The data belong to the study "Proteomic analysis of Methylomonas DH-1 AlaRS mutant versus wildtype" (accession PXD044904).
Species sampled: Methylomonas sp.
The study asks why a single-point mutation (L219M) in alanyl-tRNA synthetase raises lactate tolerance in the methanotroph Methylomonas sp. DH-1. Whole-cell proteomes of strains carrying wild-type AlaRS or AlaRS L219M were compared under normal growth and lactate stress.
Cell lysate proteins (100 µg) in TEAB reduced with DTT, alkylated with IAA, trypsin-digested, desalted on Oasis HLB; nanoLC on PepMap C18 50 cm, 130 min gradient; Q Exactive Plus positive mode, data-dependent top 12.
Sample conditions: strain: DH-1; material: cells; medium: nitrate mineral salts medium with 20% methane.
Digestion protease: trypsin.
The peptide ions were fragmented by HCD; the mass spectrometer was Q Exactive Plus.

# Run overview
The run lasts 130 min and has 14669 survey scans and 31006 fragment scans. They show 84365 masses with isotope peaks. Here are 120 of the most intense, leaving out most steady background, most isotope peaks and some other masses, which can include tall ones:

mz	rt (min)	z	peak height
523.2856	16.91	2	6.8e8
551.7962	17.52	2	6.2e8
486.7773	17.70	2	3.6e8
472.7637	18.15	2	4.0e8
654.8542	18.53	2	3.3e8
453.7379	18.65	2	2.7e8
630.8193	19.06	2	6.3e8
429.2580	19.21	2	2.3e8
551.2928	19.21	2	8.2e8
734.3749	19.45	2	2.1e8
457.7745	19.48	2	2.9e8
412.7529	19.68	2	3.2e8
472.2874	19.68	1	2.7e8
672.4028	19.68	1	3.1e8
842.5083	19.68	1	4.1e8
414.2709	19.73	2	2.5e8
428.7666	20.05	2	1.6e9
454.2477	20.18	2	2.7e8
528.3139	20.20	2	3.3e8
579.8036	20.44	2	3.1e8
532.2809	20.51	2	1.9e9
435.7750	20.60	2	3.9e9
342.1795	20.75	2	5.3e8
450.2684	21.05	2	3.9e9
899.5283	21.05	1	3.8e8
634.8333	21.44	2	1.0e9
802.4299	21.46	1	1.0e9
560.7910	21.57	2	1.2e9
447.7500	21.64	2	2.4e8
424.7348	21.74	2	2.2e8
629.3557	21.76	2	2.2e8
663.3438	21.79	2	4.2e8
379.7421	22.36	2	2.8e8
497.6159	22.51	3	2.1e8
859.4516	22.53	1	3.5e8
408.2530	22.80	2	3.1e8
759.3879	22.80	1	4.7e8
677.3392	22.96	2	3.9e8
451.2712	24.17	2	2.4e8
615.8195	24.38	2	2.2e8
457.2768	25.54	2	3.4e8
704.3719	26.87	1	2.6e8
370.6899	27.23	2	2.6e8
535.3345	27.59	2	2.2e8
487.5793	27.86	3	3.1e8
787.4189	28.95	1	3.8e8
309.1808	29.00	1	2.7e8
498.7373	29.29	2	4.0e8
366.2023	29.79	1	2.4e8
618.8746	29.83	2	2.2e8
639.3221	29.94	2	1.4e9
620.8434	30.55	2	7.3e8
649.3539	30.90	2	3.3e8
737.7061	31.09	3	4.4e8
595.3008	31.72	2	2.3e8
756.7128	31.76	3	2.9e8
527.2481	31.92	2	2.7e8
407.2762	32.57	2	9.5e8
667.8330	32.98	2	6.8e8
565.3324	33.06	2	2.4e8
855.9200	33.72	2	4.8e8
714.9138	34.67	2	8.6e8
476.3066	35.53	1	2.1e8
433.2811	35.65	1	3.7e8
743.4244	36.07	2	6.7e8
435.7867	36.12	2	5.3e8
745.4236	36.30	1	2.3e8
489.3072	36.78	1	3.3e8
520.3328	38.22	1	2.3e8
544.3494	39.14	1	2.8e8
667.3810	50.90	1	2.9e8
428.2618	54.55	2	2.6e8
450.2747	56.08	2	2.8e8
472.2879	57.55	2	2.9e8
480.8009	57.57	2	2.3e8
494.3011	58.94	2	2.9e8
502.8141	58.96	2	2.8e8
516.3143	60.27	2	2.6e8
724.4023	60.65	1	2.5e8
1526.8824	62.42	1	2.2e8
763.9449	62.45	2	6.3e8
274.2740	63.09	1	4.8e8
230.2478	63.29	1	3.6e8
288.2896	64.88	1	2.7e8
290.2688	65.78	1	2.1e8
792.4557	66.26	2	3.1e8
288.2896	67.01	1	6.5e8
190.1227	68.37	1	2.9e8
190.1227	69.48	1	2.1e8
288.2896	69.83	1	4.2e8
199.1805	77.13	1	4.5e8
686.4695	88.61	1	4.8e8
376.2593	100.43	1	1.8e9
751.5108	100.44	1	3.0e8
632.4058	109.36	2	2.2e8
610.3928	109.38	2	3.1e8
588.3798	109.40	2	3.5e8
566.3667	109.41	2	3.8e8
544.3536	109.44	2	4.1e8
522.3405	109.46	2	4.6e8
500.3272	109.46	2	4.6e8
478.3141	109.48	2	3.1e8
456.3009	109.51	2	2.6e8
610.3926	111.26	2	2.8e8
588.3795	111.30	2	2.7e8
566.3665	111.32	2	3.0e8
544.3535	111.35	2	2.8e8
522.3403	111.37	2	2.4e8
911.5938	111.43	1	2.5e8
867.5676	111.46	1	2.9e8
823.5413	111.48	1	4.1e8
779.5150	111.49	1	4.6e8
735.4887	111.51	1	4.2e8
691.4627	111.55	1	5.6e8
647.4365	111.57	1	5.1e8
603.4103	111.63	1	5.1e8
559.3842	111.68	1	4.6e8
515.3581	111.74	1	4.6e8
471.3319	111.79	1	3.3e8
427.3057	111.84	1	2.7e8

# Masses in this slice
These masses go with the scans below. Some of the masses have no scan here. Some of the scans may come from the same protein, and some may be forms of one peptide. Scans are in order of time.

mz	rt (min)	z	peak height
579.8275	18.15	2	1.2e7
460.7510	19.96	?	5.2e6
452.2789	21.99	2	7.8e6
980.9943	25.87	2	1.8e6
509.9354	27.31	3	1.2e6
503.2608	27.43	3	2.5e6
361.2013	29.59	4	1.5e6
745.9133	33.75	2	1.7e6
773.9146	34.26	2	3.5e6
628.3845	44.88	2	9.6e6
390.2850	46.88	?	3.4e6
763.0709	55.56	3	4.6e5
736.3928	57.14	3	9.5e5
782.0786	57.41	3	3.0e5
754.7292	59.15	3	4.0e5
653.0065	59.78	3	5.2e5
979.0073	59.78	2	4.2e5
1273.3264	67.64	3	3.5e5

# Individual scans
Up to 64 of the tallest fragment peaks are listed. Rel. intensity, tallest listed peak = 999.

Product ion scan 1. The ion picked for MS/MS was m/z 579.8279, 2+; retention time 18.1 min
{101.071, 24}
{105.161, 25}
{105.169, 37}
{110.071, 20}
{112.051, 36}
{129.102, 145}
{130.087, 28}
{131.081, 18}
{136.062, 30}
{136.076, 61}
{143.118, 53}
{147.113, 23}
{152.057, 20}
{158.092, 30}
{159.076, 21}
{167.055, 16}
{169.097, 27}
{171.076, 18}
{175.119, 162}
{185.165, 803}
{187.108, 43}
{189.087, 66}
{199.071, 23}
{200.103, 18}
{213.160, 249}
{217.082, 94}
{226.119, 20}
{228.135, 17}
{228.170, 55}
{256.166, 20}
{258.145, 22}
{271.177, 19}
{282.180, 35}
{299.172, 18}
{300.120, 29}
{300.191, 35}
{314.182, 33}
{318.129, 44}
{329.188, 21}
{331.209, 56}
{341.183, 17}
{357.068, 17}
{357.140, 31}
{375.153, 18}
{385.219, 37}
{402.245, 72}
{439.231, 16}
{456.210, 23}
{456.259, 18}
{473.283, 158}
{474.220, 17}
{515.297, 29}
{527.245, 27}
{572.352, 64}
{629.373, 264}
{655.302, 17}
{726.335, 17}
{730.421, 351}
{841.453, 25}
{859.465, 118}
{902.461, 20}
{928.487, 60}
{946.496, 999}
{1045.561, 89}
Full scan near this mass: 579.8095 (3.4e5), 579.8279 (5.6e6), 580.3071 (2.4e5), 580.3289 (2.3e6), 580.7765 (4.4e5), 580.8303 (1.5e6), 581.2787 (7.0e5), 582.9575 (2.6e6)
Sequence: IVSETGVAAGVR (firm, 99%)
Source protein: Alanine--tRNA ligase (alaS, A0AA91DFF9, Methylomonas koyamae)
Peaks accounted for:
{101.071, 24} unassigned
{105.161, 25} unassigned
{105.169, 37} unassigned
{110.071, 20} unassigned
{112.051, 36} unassigned
{129.102, 145} unassigned
{130.087, 28} unassigned
{131.081, 18} int. TG-28
{136.062, 30} unassigned
{136.076, 61} unassigned
{143.118, 53} unassigned
{147.113, 23} unassigned
{152.057, 20} unassigned
{158.092, 30} y1-17
{159.076, 21} int. TG
{167.055, 16} unassigned
{169.097, 27} int. VS-18
{171.076, 18} unassigned
{175.119, 162} y1
{185.165, 803} a2
{187.108, 43} int. VS
{189.087, 66} int. SE-28
{199.071, 23} int. SE-18
{200.103, 18} int. AAG
{213.160, 249} b2
{217.082, 94} int. SE
{226.119, 20} unassigned
{228.135, 17} int. GVA
{228.170, 55} unassigned
{256.166, 20} unassigned
{258.145, 22} int. TGV
{271.177, 19} unassigned
{282.180, 35} b3-18
{299.172, 18} int. GVAA
{300.120, 29} int. SET-18
{300.191, 35} b3
{314.182, 33} y3-17
{318.129, 44} int. SET
{329.188, 21} unassigned
{331.209, 56} y3
{341.183, 17} unassigned
{357.068, 17} unassigned
{357.140, 31} unassigned
{375.153, 18} int. SETG
{385.219, 37} y4-17
{402.245, 72} y4
{439.231, 16} unassigned
{456.210, 23} unassigned
{456.259, 18} y5-17
{473.283, 158} y5
{474.220, 17} unassigned
{515.297, 29} unassigned
{527.245, 27} unassigned
{572.352, 64} y6
{629.373, 264} y7
{655.302, 17} unassigned
{726.335, 17} unassigned
{730.421, 351} y8
{841.453, 25} y9-18
{859.465, 118} y9
{902.461, 20} unassigned
{928.487, 60} y10-18
{946.496, 999} y10
{1045.561, 89} y11

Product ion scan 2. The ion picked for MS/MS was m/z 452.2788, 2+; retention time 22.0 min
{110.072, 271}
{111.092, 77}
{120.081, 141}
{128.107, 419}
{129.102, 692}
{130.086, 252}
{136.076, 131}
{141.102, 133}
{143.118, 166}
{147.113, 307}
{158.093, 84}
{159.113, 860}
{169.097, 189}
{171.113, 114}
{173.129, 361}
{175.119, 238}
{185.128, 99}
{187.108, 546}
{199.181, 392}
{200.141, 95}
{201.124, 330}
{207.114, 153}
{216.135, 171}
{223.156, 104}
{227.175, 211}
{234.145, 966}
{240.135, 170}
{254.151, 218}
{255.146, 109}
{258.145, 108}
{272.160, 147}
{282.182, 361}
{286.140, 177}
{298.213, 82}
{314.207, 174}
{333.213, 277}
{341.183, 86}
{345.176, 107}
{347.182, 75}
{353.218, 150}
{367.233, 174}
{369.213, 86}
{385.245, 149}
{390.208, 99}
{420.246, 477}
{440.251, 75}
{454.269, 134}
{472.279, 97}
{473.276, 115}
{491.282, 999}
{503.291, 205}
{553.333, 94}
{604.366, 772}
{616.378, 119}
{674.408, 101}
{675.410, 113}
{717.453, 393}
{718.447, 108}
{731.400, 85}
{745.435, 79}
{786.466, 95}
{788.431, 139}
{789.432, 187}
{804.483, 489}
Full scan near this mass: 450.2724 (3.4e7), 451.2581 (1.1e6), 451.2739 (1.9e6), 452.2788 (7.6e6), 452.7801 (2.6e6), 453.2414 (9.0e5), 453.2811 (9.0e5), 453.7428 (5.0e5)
Sequence: VSLIASVSK (firm, 99%)
Source protein: Alanine--tRNA ligase (alaS, A0AA91DFF9, Methylomonas koyamae)
Peaks accounted for:
{110.072, 271} unassigned
{111.092, 77} unassigned
{120.081, 141} unassigned
{128.107, 419} unassigned
{129.102, 692} y1-18
{130.086, 252} y1-17
{136.076, 131} unassigned
{141.102, 133} unassigned
{143.118, 166} unassigned
{147.113, 307} y1
{158.093, 84} unassigned
{159.113, 860} a2
{169.097, 189} b2-18
{171.113, 114} unassigned
{173.129, 361} int. SL-28
{175.119, 238} unassigned
{185.128, 99} int. IA
{187.108, 546} b2
{199.181, 392} int. LI-28
{200.141, 95} unassigned
{201.124, 330} int. SL
{207.114, 153} unassigned
{216.135, 171} y2-18
{223.156, 104} unassigned
{227.175, 211} int. LI
{234.145, 966} y2
{240.135, 170} int. ASV-18
{254.151, 218} int. IAS-18
{255.146, 109} unassigned
{258.145, 108} int. ASV
{272.160, 147} int. IAS
{282.182, 361} b3-18
{286.140, 177} unassigned
{298.213, 82} int. LIA
{314.207, 174} int. SLI
{333.213, 277} y3
{341.183, 86} unassigned
{345.176, 107} int. ASVS
{347.182, 75} unassigned
{353.218, 150} unassigned
{367.233, 174} unassigned
{369.213, 86} unassigned
{385.245, 149} int. SLIA
{390.208, 99} unassigned
{420.246, 477} y4
{440.251, 75} unassigned
{454.269, 134} unassigned
{472.279, 97} unassigned
{473.276, 115} y5-18
{491.282, 999} y5
{503.291, 205} unassigned
{553.333, 94} b6-18
{604.366, 772} y6
{616.378, 119} unassigned
{674.408, 101} unassigned
{675.410, 113} unassigned
{717.453, 393} y7
{718.447, 108} unassigned
{731.400, 85} unassigned
{745.435, 79} unassigned
{786.466, 95} y8-18
{788.431, 139} unassigned
{789.432, 187} unassigned
{804.483, 489} y8

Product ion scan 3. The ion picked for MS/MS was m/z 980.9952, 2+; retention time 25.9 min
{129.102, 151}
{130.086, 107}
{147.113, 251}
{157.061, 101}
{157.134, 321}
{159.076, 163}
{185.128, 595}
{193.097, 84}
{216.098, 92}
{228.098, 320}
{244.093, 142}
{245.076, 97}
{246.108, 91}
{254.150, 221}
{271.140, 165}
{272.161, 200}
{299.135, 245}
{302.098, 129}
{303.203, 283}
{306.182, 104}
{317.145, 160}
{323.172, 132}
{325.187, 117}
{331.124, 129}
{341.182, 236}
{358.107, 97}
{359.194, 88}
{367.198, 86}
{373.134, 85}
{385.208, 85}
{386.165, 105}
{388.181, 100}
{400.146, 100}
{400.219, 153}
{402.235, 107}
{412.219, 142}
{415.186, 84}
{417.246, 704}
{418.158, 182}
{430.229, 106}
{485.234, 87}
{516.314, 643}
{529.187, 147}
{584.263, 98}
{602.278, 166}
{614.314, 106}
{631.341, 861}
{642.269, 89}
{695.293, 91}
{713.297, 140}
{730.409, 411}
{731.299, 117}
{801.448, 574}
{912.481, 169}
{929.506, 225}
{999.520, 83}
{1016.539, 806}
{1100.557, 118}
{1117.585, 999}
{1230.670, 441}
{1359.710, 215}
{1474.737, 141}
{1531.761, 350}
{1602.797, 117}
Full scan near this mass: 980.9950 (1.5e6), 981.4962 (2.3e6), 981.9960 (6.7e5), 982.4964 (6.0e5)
Sequence: LASSAGDELTSQAVDVNGVK (firm, 99%)
Source protein: Alanine--tRNA ligase (alaS, A0AA91DFF9, Methylomonas koyamae)
Peaks accounted for:
{129.102, 151} y1-18
{130.086, 107} y1-17
{147.113, 251} y1
{157.061, 101} unassigned
{157.134, 321} a2
{159.076, 163} int. AS
{185.128, 595} b2
{193.097, 84} unassigned
{216.098, 92} int. SQ
{228.098, 320} int. ASS-18
{244.093, 142} int. AGD
{245.076, 97} int. DE
{246.108, 91} int. ASS
{254.150, 221} b3-18
{271.140, 165} int. VNG
{272.161, 200} b3
{299.135, 245} int. TSQ-18
{302.098, 129} int. GDE
{303.203, 283} y3
{306.182, 104} unassigned
{317.145, 160} int. TSQ
{323.172, 132} unassigned
{325.187, 117} unassigned
{331.124, 129} int. SAGD
{341.182, 236} b4-18
{358.107, 97} unassigned
{359.194, 88} b4
{367.198, 86} unassigned
{373.134, 85} int. AGDE
{385.208, 85} int. AVDV
{386.165, 105} int. DVNG
{388.181, 100} int. TSQA
{400.146, 100} unassigned
{400.219, 153} y4-17
{402.235, 107} a5
{412.219, 142} b5-18
{415.186, 84} int. GDEL
{417.246, 704} y4
{418.158, 182} unassigned
{430.229, 106} b5
{485.234, 87} unassigned
{516.314, 643} y5
{529.187, 147} unassigned
{584.263, 98} b7-18
{602.278, 166} b7
{614.314, 106} y6-17
{631.341, 861} y6
{642.269, 89} unassigned
{695.293, 91} unassigned
{713.297, 140} unassigned
{730.409, 411} y7
{731.299, 117} unassigned
{801.448, 574} y8
{912.481, 169} y9-17
{929.506, 225} y9
{999.520, 83} y10-17
{1016.539, 806} y10
{1100.557, 118} y11-17
{1117.585, 999} y11
{1230.670, 441} y12
{1359.710, 215} y13
{1474.737, 141} y14
{1531.761, 350} y15
{1602.797, 117} y16

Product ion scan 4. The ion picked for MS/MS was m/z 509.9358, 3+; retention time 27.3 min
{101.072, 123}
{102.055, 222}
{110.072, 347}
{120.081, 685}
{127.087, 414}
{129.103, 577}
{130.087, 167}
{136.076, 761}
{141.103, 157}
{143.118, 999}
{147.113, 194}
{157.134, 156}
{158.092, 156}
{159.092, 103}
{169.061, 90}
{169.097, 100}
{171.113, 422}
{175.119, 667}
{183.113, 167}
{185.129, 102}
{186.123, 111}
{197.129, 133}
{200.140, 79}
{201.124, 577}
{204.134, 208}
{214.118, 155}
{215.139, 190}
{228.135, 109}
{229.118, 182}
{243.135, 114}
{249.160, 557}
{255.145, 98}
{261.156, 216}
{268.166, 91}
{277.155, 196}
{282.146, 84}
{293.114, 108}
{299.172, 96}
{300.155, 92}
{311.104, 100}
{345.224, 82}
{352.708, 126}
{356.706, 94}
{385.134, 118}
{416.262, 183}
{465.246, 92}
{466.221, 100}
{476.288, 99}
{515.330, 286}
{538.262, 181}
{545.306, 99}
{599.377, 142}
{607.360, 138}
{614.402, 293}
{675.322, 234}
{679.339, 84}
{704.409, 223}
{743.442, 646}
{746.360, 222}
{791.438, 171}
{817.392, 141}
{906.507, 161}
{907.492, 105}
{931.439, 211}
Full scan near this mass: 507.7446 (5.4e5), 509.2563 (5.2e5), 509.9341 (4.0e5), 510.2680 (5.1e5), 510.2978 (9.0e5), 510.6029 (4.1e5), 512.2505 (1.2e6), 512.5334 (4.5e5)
Sequence: GLELALNAAHAYER (firm, 99%)
Source protein: Replication-associated recombination protein A (A1356_16610, A0A291IFX1, Methylomonas koyamae)
Peaks accounted for:
{101.072, 123} unassigned
{102.055, 222} imm. E
{110.072, 347} imm. H
{120.081, 685} unassigned
{127.087, 414} unassigned
{129.103, 577} unassigned
{130.087, 167} unassigned
{136.076, 761} imm. Y
{141.103, 157} unassigned
{143.118, 999} a2
{147.113, 194} unassigned
{157.134, 156} unassigned
{158.092, 156} y1-17
{159.092, 103} unassigned
{169.061, 90} unassigned
{169.097, 100} unassigned
{171.113, 422} b2
{175.119, 667} y1
{183.113, 167} unassigned
{185.129, 102} unassigned
{186.123, 111} unassigned
{197.129, 133} unassigned
{200.140, 79} unassigned
{201.124, 577} unassigned
{204.134, 208} unassigned
{214.118, 155} unassigned
{215.139, 190} unassigned
{228.135, 109} unassigned
{229.118, 182} unassigned
{243.135, 114} unassigned
{249.160, 557} unassigned
{255.145, 98} unassigned
{261.156, 216} unassigned
{268.166, 91} unassigned
{277.155, 196} unassigned
{282.146, 84} b3-18
{293.114, 108} unassigned
{299.172, 96} int. ALN
{300.155, 92} b3
{311.104, 100} unassigned
{345.224, 82} unassigned
{352.708, 126} unassigned
{356.706, 94} unassigned
{385.134, 118} unassigned
{416.262, 183} unassigned
{465.246, 92} unassigned
{466.221, 100} y8(2+)
{476.288, 99} unassigned
{515.330, 286} unassigned
{538.262, 181} y4
{545.306, 99} unassigned
{599.377, 142} unassigned
{607.360, 138} unassigned
{614.402, 293} unassigned
{675.322, 234} y5
{679.339, 84} y12(2+)
{704.409, 223} unassigned
{743.442, 646} unassigned
{746.360, 222} y6
{791.438, 171} unassigned
{817.392, 141} y7
{906.507, 161} unassigned
{907.492, 105} unassigned
{931.439, 211} y8

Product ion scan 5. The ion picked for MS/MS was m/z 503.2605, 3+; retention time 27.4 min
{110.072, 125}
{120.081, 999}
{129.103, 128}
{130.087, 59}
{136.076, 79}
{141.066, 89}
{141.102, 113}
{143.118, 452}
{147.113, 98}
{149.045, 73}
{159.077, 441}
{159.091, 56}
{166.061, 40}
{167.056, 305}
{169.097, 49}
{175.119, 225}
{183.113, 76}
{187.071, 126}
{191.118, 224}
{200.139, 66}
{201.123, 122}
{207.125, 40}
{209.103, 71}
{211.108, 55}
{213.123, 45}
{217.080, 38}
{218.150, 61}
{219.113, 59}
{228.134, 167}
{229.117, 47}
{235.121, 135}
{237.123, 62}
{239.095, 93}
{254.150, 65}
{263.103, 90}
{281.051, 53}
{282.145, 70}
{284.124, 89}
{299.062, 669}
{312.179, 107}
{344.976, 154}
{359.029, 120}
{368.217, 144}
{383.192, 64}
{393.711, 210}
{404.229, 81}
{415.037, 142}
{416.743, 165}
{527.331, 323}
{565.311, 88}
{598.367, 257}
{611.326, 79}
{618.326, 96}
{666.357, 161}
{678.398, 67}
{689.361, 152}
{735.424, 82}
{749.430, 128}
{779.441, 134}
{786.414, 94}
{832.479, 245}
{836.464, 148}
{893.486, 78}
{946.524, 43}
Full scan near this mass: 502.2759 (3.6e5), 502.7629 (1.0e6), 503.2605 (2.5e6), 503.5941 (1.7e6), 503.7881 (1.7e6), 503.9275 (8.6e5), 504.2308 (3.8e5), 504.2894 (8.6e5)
Sequence: DAFDINPHAPLAAR (firm, 99%)
Source protein: Replication-associated recombination protein A (A1356_16610, A0A291IFX1, Methylomonas koyamae)
Peaks accounted for:
{110.072, 125} imm. H
{120.081, 999} imm. F
{129.103, 128} unassigned
{130.087, 59} unassigned
{136.076, 79} unassigned
{141.066, 89} unassigned
{141.102, 113} unassigned
{143.118, 452} unassigned
{147.113, 98} unassigned
{149.045, 73} unassigned
{159.077, 441} a2
{159.091, 56} unassigned
{166.061, 40} unassigned
{167.056, 305} unassigned
{169.097, 49} unassigned
{175.119, 225} y1
{183.113, 76} unassigned
{187.071, 126} b2
{191.118, 224} unassigned
{200.139, 66} unassigned
{201.123, 122} unassigned
{207.125, 40} unassigned
{209.103, 71} unassigned
{211.108, 55} unassigned
{213.123, 45} unassigned
{217.080, 38} unassigned
{218.150, 61} unassigned
{219.113, 59} unassigned
{228.134, 167} unassigned
{229.117, 47} unassigned
{235.121, 135} unassigned
{237.123, 62} unassigned
{239.095, 93} unassigned
{254.150, 65} unassigned
{263.103, 90} unassigned
{281.051, 53} unassigned
{282.145, 70} unassigned
{284.124, 89} unassigned
{299.062, 669} unassigned
{312.179, 107} unassigned
{344.976, 154} unassigned
{359.029, 120} unassigned
{368.217, 144} y7(2+)
{383.192, 64} unassigned
{393.711, 210} unassigned
{404.229, 81} unassigned
{415.037, 142} unassigned
{416.743, 165} y8(2+)
{527.331, 323} y5
{565.311, 88} unassigned
{598.367, 257} y6
{611.326, 79} unassigned
{618.326, 96} unassigned
{666.357, 161} unassigned
{678.398, 67} unassigned
{689.361, 152} unassigned
{735.424, 82} y7
{749.430, 128} unassigned
{779.441, 134} unassigned
{786.414, 94} unassigned
{832.479, 245} y8
{836.464, 148} unassigned
{893.486, 78} unassigned
{946.524, 43} y9

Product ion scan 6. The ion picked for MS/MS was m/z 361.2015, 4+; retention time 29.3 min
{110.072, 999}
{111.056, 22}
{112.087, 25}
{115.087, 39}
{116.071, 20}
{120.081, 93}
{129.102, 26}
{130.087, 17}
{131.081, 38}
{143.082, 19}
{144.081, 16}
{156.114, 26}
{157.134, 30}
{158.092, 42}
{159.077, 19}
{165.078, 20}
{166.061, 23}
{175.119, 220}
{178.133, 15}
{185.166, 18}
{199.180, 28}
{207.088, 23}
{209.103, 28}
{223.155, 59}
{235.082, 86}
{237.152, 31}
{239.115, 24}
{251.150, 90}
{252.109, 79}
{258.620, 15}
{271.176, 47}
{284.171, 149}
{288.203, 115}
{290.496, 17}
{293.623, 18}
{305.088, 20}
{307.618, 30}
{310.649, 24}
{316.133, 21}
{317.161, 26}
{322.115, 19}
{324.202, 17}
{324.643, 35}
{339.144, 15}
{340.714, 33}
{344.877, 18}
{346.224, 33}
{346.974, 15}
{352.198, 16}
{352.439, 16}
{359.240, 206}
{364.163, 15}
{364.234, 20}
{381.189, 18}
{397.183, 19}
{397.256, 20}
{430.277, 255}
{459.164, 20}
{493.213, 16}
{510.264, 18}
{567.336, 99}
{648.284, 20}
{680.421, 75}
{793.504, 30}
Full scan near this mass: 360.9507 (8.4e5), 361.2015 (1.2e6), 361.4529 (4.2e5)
Sequence: NHSATHLLHAALR with an M+1 precursor (firm, 99%)
Source protein: Alanine--tRNA ligase (alaS, A0AA91DFF9, Methylomonas koyamae)
Peaks accounted for:
{110.072, 999} imm. H
{111.056, 22} unassigned
{112.087, 25} imm. R-17
{115.087, 39} int. AA-28
{116.071, 20} unassigned
{120.081, 93} unassigned
{129.102, 26} unassigned
{130.087, 17} unassigned
{131.081, 38} int. SA-28
{143.082, 19} int. AA
{144.081, 16} unassigned
{156.114, 26} unassigned
{157.134, 30} unassigned
{158.092, 42} y1-17
{159.077, 19} int. SA
{165.078, 20} unassigned
{166.061, 23} unassigned
{175.119, 220} y1
{178.133, 15} unassigned
{185.166, 18} unassigned
{199.180, 28} unassigned
{207.088, 23} unassigned
{209.103, 28} int. HA
{223.155, 59} int. HL-28
{235.082, 86} b2-17
{237.152, 31} unassigned
{239.115, 24} int. TH
{251.150, 90} int. HL
{252.109, 79} b2
{258.620, 15} unassigned
{271.176, 47} y2-17
{284.171, 149} y5(2+)
{288.203, 115} y2
{290.496, 17} unassigned
{293.623, 18} unassigned
{305.088, 20} unassigned
{307.618, 30} unassigned
{310.649, 24} unassigned
{316.133, 21} b6-17(2+)
{317.161, 26} unassigned
{322.115, 19} b3-17
{324.202, 17} unassigned
{324.643, 35} b6(2+)
{339.144, 15} b3
{340.714, 33} y6(2+)
{344.877, 18} unassigned
{346.224, 33} unassigned
{346.974, 15} unassigned
{352.198, 16} int. THL
{352.439, 16} unassigned
{359.240, 206} y3
{364.163, 15} unassigned
{364.234, 20} int. HLL
{381.189, 18} b7(2+)
{397.183, 19} int. HSAT
{397.256, 20} y7(2+)
{430.277, 255} y4
{459.164, 20} unassigned
{493.213, 16} b5-18
{510.264, 18} unassigned
{567.336, 99} y5
{648.284, 20} b6
{680.421, 75} y6
{793.504, 30} y7

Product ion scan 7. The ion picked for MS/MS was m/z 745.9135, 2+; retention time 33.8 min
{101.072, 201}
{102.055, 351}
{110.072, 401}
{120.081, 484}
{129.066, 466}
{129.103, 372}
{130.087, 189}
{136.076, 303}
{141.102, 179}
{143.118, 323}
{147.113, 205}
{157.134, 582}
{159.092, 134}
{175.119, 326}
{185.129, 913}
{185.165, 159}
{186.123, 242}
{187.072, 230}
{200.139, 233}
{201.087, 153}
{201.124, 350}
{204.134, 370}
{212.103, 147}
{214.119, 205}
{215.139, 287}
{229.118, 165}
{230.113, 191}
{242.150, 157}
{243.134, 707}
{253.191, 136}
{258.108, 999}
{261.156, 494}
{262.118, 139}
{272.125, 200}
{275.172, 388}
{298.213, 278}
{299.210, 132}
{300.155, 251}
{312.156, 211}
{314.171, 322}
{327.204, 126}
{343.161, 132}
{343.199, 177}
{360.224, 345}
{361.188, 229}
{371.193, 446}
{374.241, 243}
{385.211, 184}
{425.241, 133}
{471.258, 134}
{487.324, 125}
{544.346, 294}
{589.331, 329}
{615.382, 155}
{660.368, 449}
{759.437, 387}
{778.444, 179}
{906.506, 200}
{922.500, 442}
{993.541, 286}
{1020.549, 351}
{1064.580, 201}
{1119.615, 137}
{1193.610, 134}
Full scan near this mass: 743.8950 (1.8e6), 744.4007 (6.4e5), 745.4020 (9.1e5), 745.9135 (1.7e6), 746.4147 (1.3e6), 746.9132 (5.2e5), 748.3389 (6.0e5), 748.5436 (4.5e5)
Sequence: AGELVNFVATQVGGK with an M+1 precursor (good, 90%)
Source protein: Alanine--tRNA ligase (alaS, A0AA91DFF9, Methylomonas koyamae)
Peaks accounted for:
{101.072, 201} a2
{102.055, 351} imm. E
{110.072, 401} unassigned
{120.081, 484} imm. F
{129.066, 466} b2
{129.103, 372} y1-18
{130.087, 189} y1-17
{136.076, 303} unassigned
{141.102, 179} unassigned
{143.118, 323} unassigned
{147.113, 205} y1
{157.134, 582} unassigned
{159.092, 134} unassigned
{175.119, 326} unassigned
{185.129, 913} unassigned
{185.165, 159} unassigned
{186.123, 242} y2-18
{187.072, 230} unassigned
{200.139, 233} unassigned
{201.087, 153} unassigned
{201.124, 350} unassigned
{204.134, 370} y2
{212.103, 147} unassigned
{214.119, 205} int. VGG
{215.139, 287} unassigned
{229.118, 165} unassigned
{230.113, 191} a3
{242.150, 157} unassigned
{243.134, 707} unassigned
{253.191, 136} unassigned
{258.108, 999} b3
{261.156, 494} y3
{262.118, 139} unassigned
{272.125, 200} unassigned
{275.172, 388} unassigned
{298.213, 278} unassigned
{299.210, 132} unassigned
{300.155, 251} int. GEL
{312.156, 211} unassigned
{314.171, 322} unassigned
{327.204, 126} int. LVN
{343.161, 132} unassigned
{343.199, 177} y4-17
{360.224, 345} y4
{361.188, 229} int. VNF
{371.193, 446} b4
{374.241, 243} unassigned
{385.211, 184} unassigned
{425.241, 133} unassigned
{471.258, 134} y5-17
{487.324, 125} unassigned
{544.346, 294} unassigned
{589.331, 329} y6
{615.382, 155} unassigned
{660.368, 449} y7
{759.437, 387} y8
{778.444, 179} unassigned
{906.506, 200} y9
{922.500, 442} unassigned
{993.541, 286} unassigned
{1020.549, 351} y10
{1064.580, 201} unassigned
{1119.615, 137} y11
{1193.610, 134} unassigned

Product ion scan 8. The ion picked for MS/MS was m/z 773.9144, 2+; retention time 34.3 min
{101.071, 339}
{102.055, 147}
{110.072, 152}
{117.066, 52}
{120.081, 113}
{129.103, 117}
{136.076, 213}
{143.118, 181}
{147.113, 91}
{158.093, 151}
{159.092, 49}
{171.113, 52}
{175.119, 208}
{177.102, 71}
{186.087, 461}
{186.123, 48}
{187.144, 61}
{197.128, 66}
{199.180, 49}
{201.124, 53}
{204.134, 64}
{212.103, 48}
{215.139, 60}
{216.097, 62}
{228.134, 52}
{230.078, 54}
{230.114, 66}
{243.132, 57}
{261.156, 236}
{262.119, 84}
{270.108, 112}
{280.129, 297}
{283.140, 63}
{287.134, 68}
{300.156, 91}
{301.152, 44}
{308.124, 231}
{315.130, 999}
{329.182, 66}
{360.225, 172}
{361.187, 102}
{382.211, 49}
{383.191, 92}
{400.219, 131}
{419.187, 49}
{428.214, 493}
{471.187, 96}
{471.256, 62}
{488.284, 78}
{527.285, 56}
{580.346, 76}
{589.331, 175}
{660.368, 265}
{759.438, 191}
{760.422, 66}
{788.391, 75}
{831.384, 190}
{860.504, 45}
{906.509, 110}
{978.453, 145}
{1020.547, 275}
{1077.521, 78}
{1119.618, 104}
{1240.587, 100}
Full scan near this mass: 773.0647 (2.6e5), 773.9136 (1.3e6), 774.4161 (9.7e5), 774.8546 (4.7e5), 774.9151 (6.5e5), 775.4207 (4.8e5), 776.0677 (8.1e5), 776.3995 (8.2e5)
Sequence: [Carbamidomethyl]-AGELVNFVATQVGGK (fair, 75%)
Source protein: Alanine--tRNA ligase (alaS, A0AA91DFF9, Methylomonas koyamae), if the peptide is right
Peaks accounted for:
{101.071, 339} a1
{102.055, 147} imm. E
{110.072, 152} unassigned
{117.066, 52} unassigned
{120.081, 113} imm. F
{129.103, 117} y1-18
{136.076, 213} unassigned
{143.118, 181} int. VA-28
{147.113, 91} y1
{158.093, 151} a2
{159.092, 49} unassigned
{171.113, 52} int. VA
{175.119, 208} unassigned
{177.102, 71} unassigned
{186.087, 461} b2
{186.123, 48} y2-18
{187.144, 61} unassigned
{197.128, 66} unassigned
{199.180, 49} unassigned
{201.124, 53} unassigned
{204.134, 64} y2
{212.103, 48} int. TQ-18
{215.139, 60} int. EL-28
{216.097, 62} unassigned
{228.134, 52} int. QV
{230.078, 54} unassigned
{230.114, 66} int. TQ
{243.132, 57} int. EL
{261.156, 236} y3
{262.119, 84} int. NF
{270.108, 112} unassigned
{280.129, 297} unassigned
{283.140, 63} int. ATQ-18
{287.134, 68} a3
{300.156, 91} int. GEL
{301.152, 44} int. ATQ
{308.124, 231} unassigned
{315.130, 999} b3
{329.182, 66} int. TQV
{360.225, 172} y4
{361.187, 102} int. VNF
{382.211, 49} unassigned
{383.191, 92} unassigned
{400.219, 131} a4
{419.187, 49} unassigned
{428.214, 493} b4
{471.187, 96} unassigned
{471.256, 62} y5-17
{488.284, 78} y5
{527.285, 56} b5
{580.346, 76} unassigned
{589.331, 175} y6
{660.368, 265} y7
{759.438, 191} y8
{760.422, 66} unassigned
{788.391, 75} b7
{831.384, 190} unassigned
{860.504, 45} unassigned
{906.509, 110} y9
{978.453, 145} unassigned
{1020.547, 275} y10
{1077.521, 78} unassigned
{1119.618, 104} y11
{1240.587, 100} unassigned

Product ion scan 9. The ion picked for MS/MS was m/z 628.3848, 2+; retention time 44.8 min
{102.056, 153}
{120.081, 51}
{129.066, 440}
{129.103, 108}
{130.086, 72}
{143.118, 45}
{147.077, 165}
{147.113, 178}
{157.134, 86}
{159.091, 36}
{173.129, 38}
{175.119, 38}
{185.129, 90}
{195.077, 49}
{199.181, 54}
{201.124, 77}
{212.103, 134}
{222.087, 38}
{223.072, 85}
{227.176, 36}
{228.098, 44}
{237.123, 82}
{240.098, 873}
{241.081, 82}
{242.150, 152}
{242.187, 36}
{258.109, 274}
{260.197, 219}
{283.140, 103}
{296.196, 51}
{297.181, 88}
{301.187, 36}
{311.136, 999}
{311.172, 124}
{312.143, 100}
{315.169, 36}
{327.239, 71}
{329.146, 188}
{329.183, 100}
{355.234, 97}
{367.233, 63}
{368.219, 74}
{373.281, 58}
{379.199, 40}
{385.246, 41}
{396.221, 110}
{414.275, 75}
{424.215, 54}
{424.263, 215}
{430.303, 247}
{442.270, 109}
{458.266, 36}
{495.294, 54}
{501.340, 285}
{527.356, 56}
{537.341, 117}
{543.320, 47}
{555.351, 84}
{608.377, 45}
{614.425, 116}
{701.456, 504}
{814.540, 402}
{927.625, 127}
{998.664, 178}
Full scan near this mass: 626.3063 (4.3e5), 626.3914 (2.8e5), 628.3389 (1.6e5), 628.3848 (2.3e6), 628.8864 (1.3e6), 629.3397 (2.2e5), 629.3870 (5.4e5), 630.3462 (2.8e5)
Sequence: EQALLSIAGLLK (firm, 99%)
Source protein: Alanine--tRNA ligase (alaS, A0AA91DFF9, Methylomonas koyamae)
Peaks accounted for:
{102.056, 153} a1
{120.081, 51} unassigned
{129.066, 440} int. AG
{129.103, 108} y1-18
{130.086, 72} y1-17
{143.118, 45} unassigned
{147.077, 165} unassigned
{147.113, 178} y1
{157.134, 86} int. AL-28
{159.091, 36} unassigned
{173.129, 38} int. LS-28
{175.119, 38} unassigned
{185.129, 90} int. AL
{195.077, 49} unassigned
{199.181, 54} int. LL-28
{201.124, 77} int. LS
{212.103, 134} unassigned
{222.087, 38} unassigned
{223.072, 85} unassigned
{227.176, 36} int. LL
{228.098, 44} unassigned
{237.123, 82} unassigned
{240.098, 873} b2-18
{241.081, 82} b2-17
{242.150, 152} int. IAG
{242.187, 36} y2-18
{258.109, 274} b2
{260.197, 219} y2
{283.140, 103} unassigned
{296.196, 51} unassigned
{297.181, 88} unassigned
{301.187, 36} unassigned
{311.136, 999} b3-18
{311.172, 124} unassigned
{312.143, 100} unassigned
{315.169, 36} unassigned
{327.239, 71} unassigned
{329.146, 188} b3
{329.183, 100} int. SIAG
{355.234, 97} int. IAGL
{367.233, 63} unassigned
{368.219, 74} unassigned
{373.281, 58} y3
{379.199, 40} unassigned
{385.246, 41} int. ALLS
{396.221, 110} unassigned
{414.275, 75} unassigned
{424.215, 54} b4-18
{424.263, 215} unassigned
{430.303, 247} y4
{442.270, 109} unassigned
{458.266, 36} unassigned
{495.294, 54} unassigned
{501.340, 285} y5
{527.356, 56} unassigned
{537.341, 117} unassigned
{543.320, 47} unassigned
{555.351, 84} y11-17(2+)
{608.377, 45} unassigned
{614.425, 116} y6
{701.456, 504} y7
{814.540, 402} y8
{927.625, 127} y9
{998.664, 178} y10

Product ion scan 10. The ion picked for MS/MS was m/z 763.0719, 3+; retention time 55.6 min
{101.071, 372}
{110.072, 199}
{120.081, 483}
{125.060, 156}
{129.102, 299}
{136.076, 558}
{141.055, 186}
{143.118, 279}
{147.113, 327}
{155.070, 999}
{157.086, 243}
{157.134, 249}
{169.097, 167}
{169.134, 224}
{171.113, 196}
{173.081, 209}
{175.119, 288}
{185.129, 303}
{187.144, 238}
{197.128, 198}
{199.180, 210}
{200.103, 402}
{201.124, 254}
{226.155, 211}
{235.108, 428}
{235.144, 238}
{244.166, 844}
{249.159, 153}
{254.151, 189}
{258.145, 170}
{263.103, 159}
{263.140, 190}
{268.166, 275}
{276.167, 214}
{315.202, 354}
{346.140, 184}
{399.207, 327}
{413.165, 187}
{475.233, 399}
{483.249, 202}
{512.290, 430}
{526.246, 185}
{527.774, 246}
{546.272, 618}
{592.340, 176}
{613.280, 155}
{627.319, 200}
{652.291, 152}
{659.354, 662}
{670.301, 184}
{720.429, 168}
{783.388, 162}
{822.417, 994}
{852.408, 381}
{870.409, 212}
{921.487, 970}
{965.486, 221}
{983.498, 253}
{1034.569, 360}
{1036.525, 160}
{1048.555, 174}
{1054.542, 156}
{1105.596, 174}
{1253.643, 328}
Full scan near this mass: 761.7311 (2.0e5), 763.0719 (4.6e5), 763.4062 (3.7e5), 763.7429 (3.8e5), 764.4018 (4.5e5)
Sequence: LGSPEGELSLAQAIVYLAC[Carbamidomethyl]APK (firm, 99%)
Source protein: Replication-associated recombination protein A (A1356_16610, A0A291IFX1, Methylomonas koyamae)
Peaks accounted for:
{101.071, 372} imm. Q
{110.072, 199} unassigned
{120.081, 483} unassigned
{125.060, 156} unassigned
{129.102, 299} y1-18
{136.076, 558} imm. Y
{141.055, 186} unassigned
{143.118, 279} a2
{147.113, 327} y1
{155.070, 999} unassigned
{157.086, 243} unassigned
{157.134, 249} int. LA-28
{169.097, 167} int. AP
{169.134, 224} unassigned
{171.113, 196} b2
{173.081, 209} unassigned
{175.119, 288} unassigned
{185.129, 303} int. LA
{187.144, 238} unassigned
{197.128, 198} unassigned
{199.180, 210} unassigned
{200.103, 402} int. AQ
{201.124, 254} int. LS
{226.155, 211} y2-18
{235.108, 428} unassigned
{235.144, 238} int. VY-28
{244.166, 844} y2
{249.159, 153} unassigned
{254.151, 189} unassigned
{258.145, 170} b3
{263.103, 159} unassigned
{263.140, 190} int. VY
{268.166, 275} unassigned
{276.167, 214} unassigned
{315.202, 354} y3
{346.140, 184} unassigned
{399.207, 327} unassigned
{413.165, 187} int. PEGE
{475.233, 399} y4
{483.249, 202} unassigned
{512.290, 430} unassigned
{526.246, 185} int. PEGEL
{527.774, 246} unassigned
{546.272, 618} y5
{592.340, 176} unassigned
{613.280, 155} int. PEGELS
{627.319, 200} unassigned
{652.291, 152} b7-18
{659.354, 662} y6
{670.301, 184} b7
{720.429, 168} unassigned
{783.388, 162} b8
{822.417, 994} y7
{852.408, 381} b9-18
{870.409, 212} unassigned
{921.487, 970} y8
{965.486, 221} b10-18
{983.498, 253} b10
{1034.569, 360} y9
{1036.525, 160} b11-18
{1048.555, 174} unassigned
{1054.542, 156} b11
{1105.596, 174} unassigned
{1253.643, 328} b13

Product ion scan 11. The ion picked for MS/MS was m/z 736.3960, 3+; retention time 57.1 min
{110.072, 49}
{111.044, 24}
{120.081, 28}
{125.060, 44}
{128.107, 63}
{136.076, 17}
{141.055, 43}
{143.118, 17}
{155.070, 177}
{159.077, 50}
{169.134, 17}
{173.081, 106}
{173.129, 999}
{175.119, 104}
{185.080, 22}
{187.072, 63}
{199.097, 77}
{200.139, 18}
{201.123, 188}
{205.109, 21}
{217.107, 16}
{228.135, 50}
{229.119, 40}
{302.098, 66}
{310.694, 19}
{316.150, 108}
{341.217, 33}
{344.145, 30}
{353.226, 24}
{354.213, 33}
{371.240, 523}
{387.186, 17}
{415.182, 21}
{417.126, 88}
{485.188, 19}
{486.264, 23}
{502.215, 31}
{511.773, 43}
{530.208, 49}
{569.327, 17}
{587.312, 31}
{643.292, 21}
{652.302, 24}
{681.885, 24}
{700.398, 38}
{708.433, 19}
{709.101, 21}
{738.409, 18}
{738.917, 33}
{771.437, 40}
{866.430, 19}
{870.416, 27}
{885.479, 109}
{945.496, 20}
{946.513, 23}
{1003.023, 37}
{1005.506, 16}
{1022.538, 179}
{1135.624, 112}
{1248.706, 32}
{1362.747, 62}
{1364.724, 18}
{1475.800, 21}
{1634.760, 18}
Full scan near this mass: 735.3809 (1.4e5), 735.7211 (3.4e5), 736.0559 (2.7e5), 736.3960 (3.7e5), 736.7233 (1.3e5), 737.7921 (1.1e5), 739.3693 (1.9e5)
Sequence: SIDADDLLNLLHNALTDPVR with an M+2 precursor (good, 90%)
Source protein: Replication-associated recombination protein A (A1356_16610, A0A291IFX1, Methylomonas koyamae)
Peaks accounted for:
{110.072, 49} imm. H
{111.044, 24} unassigned
{120.081, 28} unassigned
{125.060, 44} unassigned
{128.107, 63} unassigned
{136.076, 17} unassigned
{141.055, 43} unassigned
{143.118, 17} unassigned
{155.070, 177} unassigned
{159.077, 50} int. DA-28
{169.134, 17} unassigned
{173.081, 106} unassigned
{173.129, 999} a2
{175.119, 104} y1
{185.080, 22} unassigned
{187.072, 63} int. DA
{199.097, 77} unassigned
{200.139, 18} int. LN-28
{201.123, 188} b2
{205.109, 21} unassigned
{217.107, 16} unassigned
{228.135, 50} int. LN
{229.119, 40} int. ID
{302.098, 66} int. DAD
{310.694, 19} unassigned
{316.150, 108} b3
{341.217, 33} int. LLN
{344.145, 30} int. DDL
{353.226, 24} unassigned
{354.213, 33} y3-17
{371.240, 523} y3
{387.186, 17} b4
{415.182, 21} int. IDAD
{417.126, 88} int. DADD
{485.188, 19} unassigned
{486.264, 23} y4
{502.215, 31} b5
{511.773, 43} y9(2+)
{530.208, 49} unassigned
{569.327, 17} unassigned
{587.312, 31} y5
{643.292, 21} unassigned
{652.302, 24} unassigned
{681.885, 24} y12(2+)
{700.398, 38} y6
{708.433, 19} unassigned
{709.101, 21} unassigned
{738.409, 18} unassigned
{738.917, 33} unassigned
{771.437, 40} y7
{866.430, 19} unassigned
{870.416, 27} unassigned
{885.479, 109} y8
{945.496, 20} unassigned
{946.513, 23} unassigned
{1003.023, 37} y18(2+)
{1005.506, 16} y9-17
{1022.538, 179} y9
{1135.624, 112} y10
{1248.706, 32} y11
{1362.747, 62} y12
{1364.724, 18} unassigned
{1475.800, 21} unassigned
{1634.760, 18} unassigned

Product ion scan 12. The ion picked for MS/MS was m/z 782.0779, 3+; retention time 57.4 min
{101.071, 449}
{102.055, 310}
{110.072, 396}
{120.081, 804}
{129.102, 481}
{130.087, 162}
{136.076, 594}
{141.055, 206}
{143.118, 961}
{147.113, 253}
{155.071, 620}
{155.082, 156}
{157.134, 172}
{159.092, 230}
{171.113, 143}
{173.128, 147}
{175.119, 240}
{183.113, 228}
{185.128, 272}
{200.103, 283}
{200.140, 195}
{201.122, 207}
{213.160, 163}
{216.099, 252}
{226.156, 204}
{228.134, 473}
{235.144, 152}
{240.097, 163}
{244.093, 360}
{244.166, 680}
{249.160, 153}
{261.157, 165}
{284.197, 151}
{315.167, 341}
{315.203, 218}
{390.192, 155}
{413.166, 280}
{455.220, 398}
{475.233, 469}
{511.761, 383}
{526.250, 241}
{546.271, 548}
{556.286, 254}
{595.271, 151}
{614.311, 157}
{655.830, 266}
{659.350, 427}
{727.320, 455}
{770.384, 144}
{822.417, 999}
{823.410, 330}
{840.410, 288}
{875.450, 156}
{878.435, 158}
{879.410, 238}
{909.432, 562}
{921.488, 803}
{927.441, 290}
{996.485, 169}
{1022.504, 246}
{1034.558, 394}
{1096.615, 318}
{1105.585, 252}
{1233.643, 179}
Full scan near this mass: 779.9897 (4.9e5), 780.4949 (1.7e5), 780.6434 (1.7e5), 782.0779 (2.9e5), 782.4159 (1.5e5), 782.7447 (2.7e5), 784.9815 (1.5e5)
Compared with scan 10, this peptide measures about 57.02 Da heavier. Recurring here: that scan's y1, y2, y3, y4, y5, y6, y7 and y8. Moved by the same mass: scan 10's b2 to 228.134, b3 to 315.167, b7 to 727.320, b8 to 840.410.
Sequence: [Carbamidomethyl]-LGSPEGELSLAQAIVYLAC[Carbamidomethyl]APK (good, 85%)
Source protein: Replication-associated recombination protein A (A1356_16610, A0A291IFX1, Methylomonas koyamae)
Peaks accounted for:
{101.071, 449} imm. Q
{102.055, 310} imm. E
{110.072, 396} unassigned
{120.081, 804} unassigned
{129.102, 481} y1-18
{130.087, 162} y1-17
{136.076, 594} imm. Y
{141.055, 206} unassigned
{143.118, 961} a1
{147.113, 253} y1
{155.071, 620} unassigned
{155.082, 156} unassigned
{157.134, 172} int. LA-28
{159.092, 230} unassigned
{171.113, 143} b1
{173.128, 147} int. LS-28
{175.119, 240} unassigned
{183.113, 228} int. LS-18
{185.128, 272} int. LA
{200.103, 283} int. AQ
{200.140, 195} a2
{201.122, 207} int. LS
{213.160, 163} int. IV
{216.099, 252} unassigned
{226.156, 204} y2-18
{228.134, 473} b2
{235.144, 152} unassigned
{240.097, 163} unassigned
{244.093, 360} unassigned
{244.166, 680} y2
{249.160, 153} unassigned
{261.157, 165} unassigned
{284.197, 151} int. AIV
{315.167, 341} b3
{315.203, 218} y3
{390.192, 155} unassigned
{413.166, 280} int. PEGE
{455.220, 398} unassigned
{475.233, 469} y4
{511.761, 383} unassigned
{526.250, 241} int. PEGEL
{546.271, 548} y5
{556.286, 254} unassigned
{595.271, 151} unassigned
{614.311, 157} unassigned
{655.830, 266} unassigned
{659.350, 427} y6
{727.320, 455} b7
{770.384, 144} unassigned
{822.417, 999} y7
{823.410, 330} unassigned
{840.410, 288} b8
{875.450, 156} unassigned
{878.435, 158} unassigned
{879.410, 238} unassigned
{909.432, 562} b9-18
{921.488, 803} y8
{927.441, 290} b9
{996.485, 169} unassigned
{1022.504, 246} unassigned
{1034.558, 394} unassigned
{1096.615, 318} unassigned
{1105.585, 252} unassigned
{1233.643, 179} unassigned

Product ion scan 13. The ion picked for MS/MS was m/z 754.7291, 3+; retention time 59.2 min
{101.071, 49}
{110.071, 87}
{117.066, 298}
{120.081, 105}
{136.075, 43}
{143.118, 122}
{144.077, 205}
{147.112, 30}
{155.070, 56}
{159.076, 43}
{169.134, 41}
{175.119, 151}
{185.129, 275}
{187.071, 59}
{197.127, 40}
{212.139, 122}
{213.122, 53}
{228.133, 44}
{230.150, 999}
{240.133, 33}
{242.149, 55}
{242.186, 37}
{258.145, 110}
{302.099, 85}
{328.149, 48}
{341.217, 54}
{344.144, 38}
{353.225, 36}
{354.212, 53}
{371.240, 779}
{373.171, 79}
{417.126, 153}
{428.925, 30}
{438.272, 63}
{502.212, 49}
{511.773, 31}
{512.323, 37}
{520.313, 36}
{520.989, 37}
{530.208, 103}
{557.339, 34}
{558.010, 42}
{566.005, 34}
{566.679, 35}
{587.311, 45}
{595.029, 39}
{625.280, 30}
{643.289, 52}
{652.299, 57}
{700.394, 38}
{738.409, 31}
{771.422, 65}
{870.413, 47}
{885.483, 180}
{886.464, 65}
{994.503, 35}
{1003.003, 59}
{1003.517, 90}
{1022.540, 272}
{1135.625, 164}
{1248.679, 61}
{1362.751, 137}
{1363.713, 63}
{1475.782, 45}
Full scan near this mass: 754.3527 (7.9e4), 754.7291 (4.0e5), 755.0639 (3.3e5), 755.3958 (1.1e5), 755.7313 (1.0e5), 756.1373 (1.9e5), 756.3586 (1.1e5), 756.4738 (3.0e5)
Sequence: [Carbamidomethyl]-SIDADDLLNLLHNALTDPVR (fair, 75%)
Source protein: Replication-associated recombination protein A (A1356_16610, A0A291IFX1, Methylomonas koyamae), if the peptide is right
Peaks accounted for:
{101.071, 49} unassigned
{110.071, 87} imm. H
{117.066, 298} a1
{120.081, 105} unassigned
{136.075, 43} unassigned
{143.118, 122} unassigned
{144.077, 205} unassigned
{147.112, 30} unassigned
{155.070, 56} unassigned
{159.076, 43} int. DA-28
{169.134, 41} int. PV-28
{175.119, 151} y1
{185.129, 275} int. AL
{187.071, 59} int. DA
{197.127, 40} int. PV
{212.139, 122} unassigned
{213.122, 53} unassigned
{228.133, 44} int. LN
{230.150, 999} a2
{240.133, 33} b2-18
{242.149, 55} unassigned
{242.186, 37} unassigned
{258.145, 110} b2
{302.099, 85} int. DAD
{328.149, 48} unassigned
{341.217, 54} int. LLN
{344.144, 38} int. DDL
{353.225, 36} unassigned
{354.212, 53} y3-17
{371.240, 779} y3
{373.171, 79} b3
{417.126, 153} int. DADD
{428.925, 30} unassigned
{438.272, 63} unassigned
{502.212, 49} unassigned
{511.773, 31} y9(2+)
{512.323, 37} unassigned
{520.313, 36} unassigned
{520.989, 37} unassigned
{530.208, 103} unassigned
{557.339, 34} unassigned
{558.010, 42} unassigned
{566.005, 34} unassigned
{566.679, 35} unassigned
{587.311, 45} y5
{595.029, 39} unassigned
{625.280, 30} unassigned
{643.289, 52} unassigned
{652.299, 57} unassigned
{700.394, 38} y6
{738.409, 31} y13(2+)
{771.422, 65} unassigned
{870.413, 47} unassigned
{885.483, 180} y8
{886.464, 65} unassigned
{994.503, 35} y18-17(2+)
{1003.003, 59} unassigned
{1003.517, 90} unassigned
{1022.540, 272} y9
{1135.625, 164} y10
{1248.679, 61} unassigned
{1362.751, 137} y12
{1363.713, 63} unassigned
{1475.782, 45} unassigned

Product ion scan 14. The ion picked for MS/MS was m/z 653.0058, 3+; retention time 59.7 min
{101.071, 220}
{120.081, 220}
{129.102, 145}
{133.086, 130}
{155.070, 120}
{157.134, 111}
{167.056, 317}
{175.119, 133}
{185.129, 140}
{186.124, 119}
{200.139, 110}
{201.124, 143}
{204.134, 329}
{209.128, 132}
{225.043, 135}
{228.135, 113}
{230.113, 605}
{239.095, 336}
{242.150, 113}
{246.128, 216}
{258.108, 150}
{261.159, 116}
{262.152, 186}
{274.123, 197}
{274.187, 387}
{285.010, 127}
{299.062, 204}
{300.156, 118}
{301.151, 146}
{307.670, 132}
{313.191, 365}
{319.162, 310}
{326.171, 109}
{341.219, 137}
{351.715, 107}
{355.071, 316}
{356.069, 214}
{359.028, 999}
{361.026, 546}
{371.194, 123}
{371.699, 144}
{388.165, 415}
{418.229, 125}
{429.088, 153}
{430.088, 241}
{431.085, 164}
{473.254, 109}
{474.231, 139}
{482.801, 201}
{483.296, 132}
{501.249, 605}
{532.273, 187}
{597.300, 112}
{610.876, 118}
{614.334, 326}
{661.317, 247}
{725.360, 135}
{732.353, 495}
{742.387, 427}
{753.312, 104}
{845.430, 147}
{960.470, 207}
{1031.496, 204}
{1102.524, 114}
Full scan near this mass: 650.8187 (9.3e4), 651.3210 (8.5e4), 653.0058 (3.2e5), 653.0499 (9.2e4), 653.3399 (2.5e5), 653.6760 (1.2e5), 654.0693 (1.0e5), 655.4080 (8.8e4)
Sequence: C[Carbamidomethyl]LNILQIAADLAENVDGK (firm, 99%)
Source protein: a variant or close relative of Replication-associated recombination protein A (A1356_16610, A0A291IFX1, Methylomonas koyamae)
Peaks accounted for:
{101.071, 220} imm. Q
{120.081, 220} unassigned
{129.102, 145} y1-18
{133.086, 130} unassigned
{155.070, 120} unassigned
{157.134, 111} unassigned
{167.056, 317} unassigned
{175.119, 133} unassigned
{185.129, 140} unassigned
{186.124, 119} y2-18
{200.139, 110} unassigned
{201.124, 143} unassigned
{204.134, 329} y2
{209.128, 132} unassigned
{225.043, 135} unassigned
{228.135, 113} unassigned
{230.113, 605} unassigned
{239.095, 336} unassigned
{242.150, 113} unassigned
{246.128, 216} a2
{258.108, 150} int. AAD
{261.159, 116} unassigned
{262.152, 186} unassigned
{274.123, 197} b2
{274.187, 387} unassigned
{285.010, 127} unassigned
{299.062, 204} unassigned
{300.156, 118} int. ADL
{301.151, 146} y3-18
{307.670, 132} unassigned
{313.191, 365} unassigned
{319.162, 310} y3
{326.171, 109} unassigned
{341.219, 137} int. LNI
{351.715, 107} unassigned
{355.071, 316} unassigned
{356.069, 214} unassigned
{359.028, 999} unassigned
{361.026, 546} unassigned
{371.194, 123} int. IAAD
{371.699, 144} unassigned
{388.165, 415} b3
{418.229, 125} y4
{429.088, 153} unassigned
{430.088, 241} unassigned
{431.085, 164} unassigned
{473.254, 109} a4
{474.231, 139} unassigned
{482.801, 201} unassigned
{483.296, 132} unassigned
{501.249, 605} b4
{532.273, 187} y5
{597.300, 112} b5-17
{610.876, 118} unassigned
{614.334, 326} b5
{661.317, 247} y6
{725.360, 135} b6-17
{732.353, 495} y7
{742.387, 427} b6
{753.312, 104} unassigned
{845.430, 147} y8
{960.470, 207} y9
{1031.496, 204} y10
{1102.524, 114} y11

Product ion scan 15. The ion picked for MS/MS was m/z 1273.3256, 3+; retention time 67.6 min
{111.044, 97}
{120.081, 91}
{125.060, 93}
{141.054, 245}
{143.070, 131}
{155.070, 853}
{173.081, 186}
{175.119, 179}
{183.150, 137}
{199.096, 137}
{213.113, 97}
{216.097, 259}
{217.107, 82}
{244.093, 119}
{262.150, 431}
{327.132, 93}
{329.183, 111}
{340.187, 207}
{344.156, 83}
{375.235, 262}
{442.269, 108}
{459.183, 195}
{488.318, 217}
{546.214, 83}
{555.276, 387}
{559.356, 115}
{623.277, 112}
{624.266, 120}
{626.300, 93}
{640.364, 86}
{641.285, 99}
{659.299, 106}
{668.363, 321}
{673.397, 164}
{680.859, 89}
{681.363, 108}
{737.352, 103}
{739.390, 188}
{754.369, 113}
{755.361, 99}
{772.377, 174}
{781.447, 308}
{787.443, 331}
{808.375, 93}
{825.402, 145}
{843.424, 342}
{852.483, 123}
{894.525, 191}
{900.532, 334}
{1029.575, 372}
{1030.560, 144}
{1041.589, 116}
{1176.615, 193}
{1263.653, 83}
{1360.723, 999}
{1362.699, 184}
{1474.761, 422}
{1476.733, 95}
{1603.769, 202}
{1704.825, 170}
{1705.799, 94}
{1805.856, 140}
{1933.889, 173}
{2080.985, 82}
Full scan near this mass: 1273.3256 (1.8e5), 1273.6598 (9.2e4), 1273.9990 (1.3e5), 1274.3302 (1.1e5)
Sequence: SQQDSLLAPIESGAIILFGATTENPSFELNNALLSR with an M+1 precursor (firm, 99%)
Source protein: Replication-associated recombination protein A (A1356_16610, A0A291IFX1, Methylomonas koyamae)
Peaks accounted for:
{111.044, 97} unassigned
{120.081, 91} imm. F
{125.060, 93} unassigned
{141.054, 245} unassigned
{143.070, 131} unassigned
{155.070, 853} unassigned
{173.081, 186} unassigned
{175.119, 179} y1
{183.150, 137} unassigned
{199.096, 137} unassigned
{213.113, 97} unassigned
{216.097, 259} b2
{217.107, 82} unassigned
{244.093, 119} int. QD
{262.150, 431} y2
{327.132, 93} b3-17
{329.183, 111} int. SGAI
{340.187, 207} int. PIE
{344.156, 83} b3
{375.235, 262} y3
{442.269, 108} unassigned
{459.183, 195} b4
{488.318, 217} y4
{546.214, 83} b5
{555.276, 387} int. PIESGA
{559.356, 115} y5
{623.277, 112} unassigned
{624.266, 120} unassigned
{626.300, 93} unassigned
{640.364, 86} unassigned
{641.285, 99} b6-18
{659.299, 106} b6
{668.363, 321} unassigned
{673.397, 164} y6
{680.859, 89} y12(2+)
{681.363, 108} y12(2+) iso1
{737.352, 103} unassigned
{739.390, 188} unassigned
{754.369, 113} b7-18
{755.361, 99} b7-17
{772.377, 174} b7
{781.447, 308} unassigned
{787.443, 331} y7
{808.375, 93} unassigned
{825.402, 145} b8-18
{843.424, 342} b8
{852.483, 123} unassigned
{894.525, 191} unassigned
{900.532, 334} y8
{1029.575, 372} y9
{1030.560, 144} unassigned
{1041.589, 116} unassigned
{1176.615, 193} unassigned
{1263.653, 83} y11
{1360.723, 999} y12
{1362.699, 184} unassigned
{1474.761, 422} y13
{1476.733, 95} unassigned
{1603.769, 202} unassigned
{1704.825, 170} unassigned
{1705.799, 94} unassigned
{1805.856, 140} unassigned
{1933.889, 173} unassigned
{2080.985, 82} unassigned

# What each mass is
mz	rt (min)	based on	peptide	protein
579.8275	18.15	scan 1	IVSETGVAAGVR	alaS
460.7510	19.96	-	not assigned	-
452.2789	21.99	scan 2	VSLIASVSK	alaS
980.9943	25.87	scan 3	LASSAGDELTSQAVDVNGVK	alaS
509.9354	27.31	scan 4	GLELALNAAHAYER	Replication-associated recombination protein A (A0A291IFX1)
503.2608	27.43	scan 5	DAFDINPHAPLAAR	Replication-associated recombination protein A (A0A291IFX1)
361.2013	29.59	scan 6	NHSATHLLHAALR with an M+1 precursor	alaS
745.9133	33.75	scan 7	AGELVNFVATQVGGK with an M+1 precursor	alaS
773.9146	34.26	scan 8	[Carbamidomethyl]-AGELVNFVATQVGGK (uncertain)	alaS, if the peptide is right
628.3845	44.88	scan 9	EQALLSIAGLLK	alaS
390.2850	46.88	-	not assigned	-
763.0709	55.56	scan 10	LGSPEGELSLAQAIVYLAC[Carbamidomethyl]APK	Replication-associated recombination protein A (A0A291IFX1)
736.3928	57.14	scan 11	SIDADDLLNLLHNALTDPVR with an M+2 precursor	Replication-associated recombination protein A (A0A291IFX1)
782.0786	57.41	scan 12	[Carbamidomethyl]-LGSPEGELSLAQAIVYLAC[Carbamidomethyl]APK	Replication-associated recombination protein A (A0A291IFX1)
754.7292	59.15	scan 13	[Carbamidomethyl]-SIDADDLLNLLHNALTDPVR (uncertain)	Replication-associated recombination protein A (A0A291IFX1), if the peptide is right
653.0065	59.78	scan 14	C[Carbamidomethyl]LNILQIAADLAENVDGK	a variant or close relative of Replication-associated recombination protein A (A0A291IFX1)
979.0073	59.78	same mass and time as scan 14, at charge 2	C[Carbamidomethyl]LNILQIAADLAENVDGK	a variant or close relative of Replication-associated recombination protein A (A0A291IFX1)
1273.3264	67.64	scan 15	SQQDSLLAPIESGAIILFGATTENPSFELNNALLSR with an M+1 precursor	Replication-associated recombination protein A (A0A291IFX1)

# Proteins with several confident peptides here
- Scans 1, 2, 3, 6, 7 and 9: 6 peptides of Alanine--tRNA ligase (alaS, A0AA91DFF9, Methylomonas koyamae). These scans cover residues 553-565, 672-683, 701-712, 743-762, 802-810 and 818-832 of its 866 residues. Scan 8 may belong here too.
- Scans 4, 5, 10, 11, 12, 14 and 15: 6 peptides of Replication-associated recombination protein A (A1356_16610, A0A291IFX1, Methylomonas koyamae) or of its close relatives. Scan 13 may belong here too.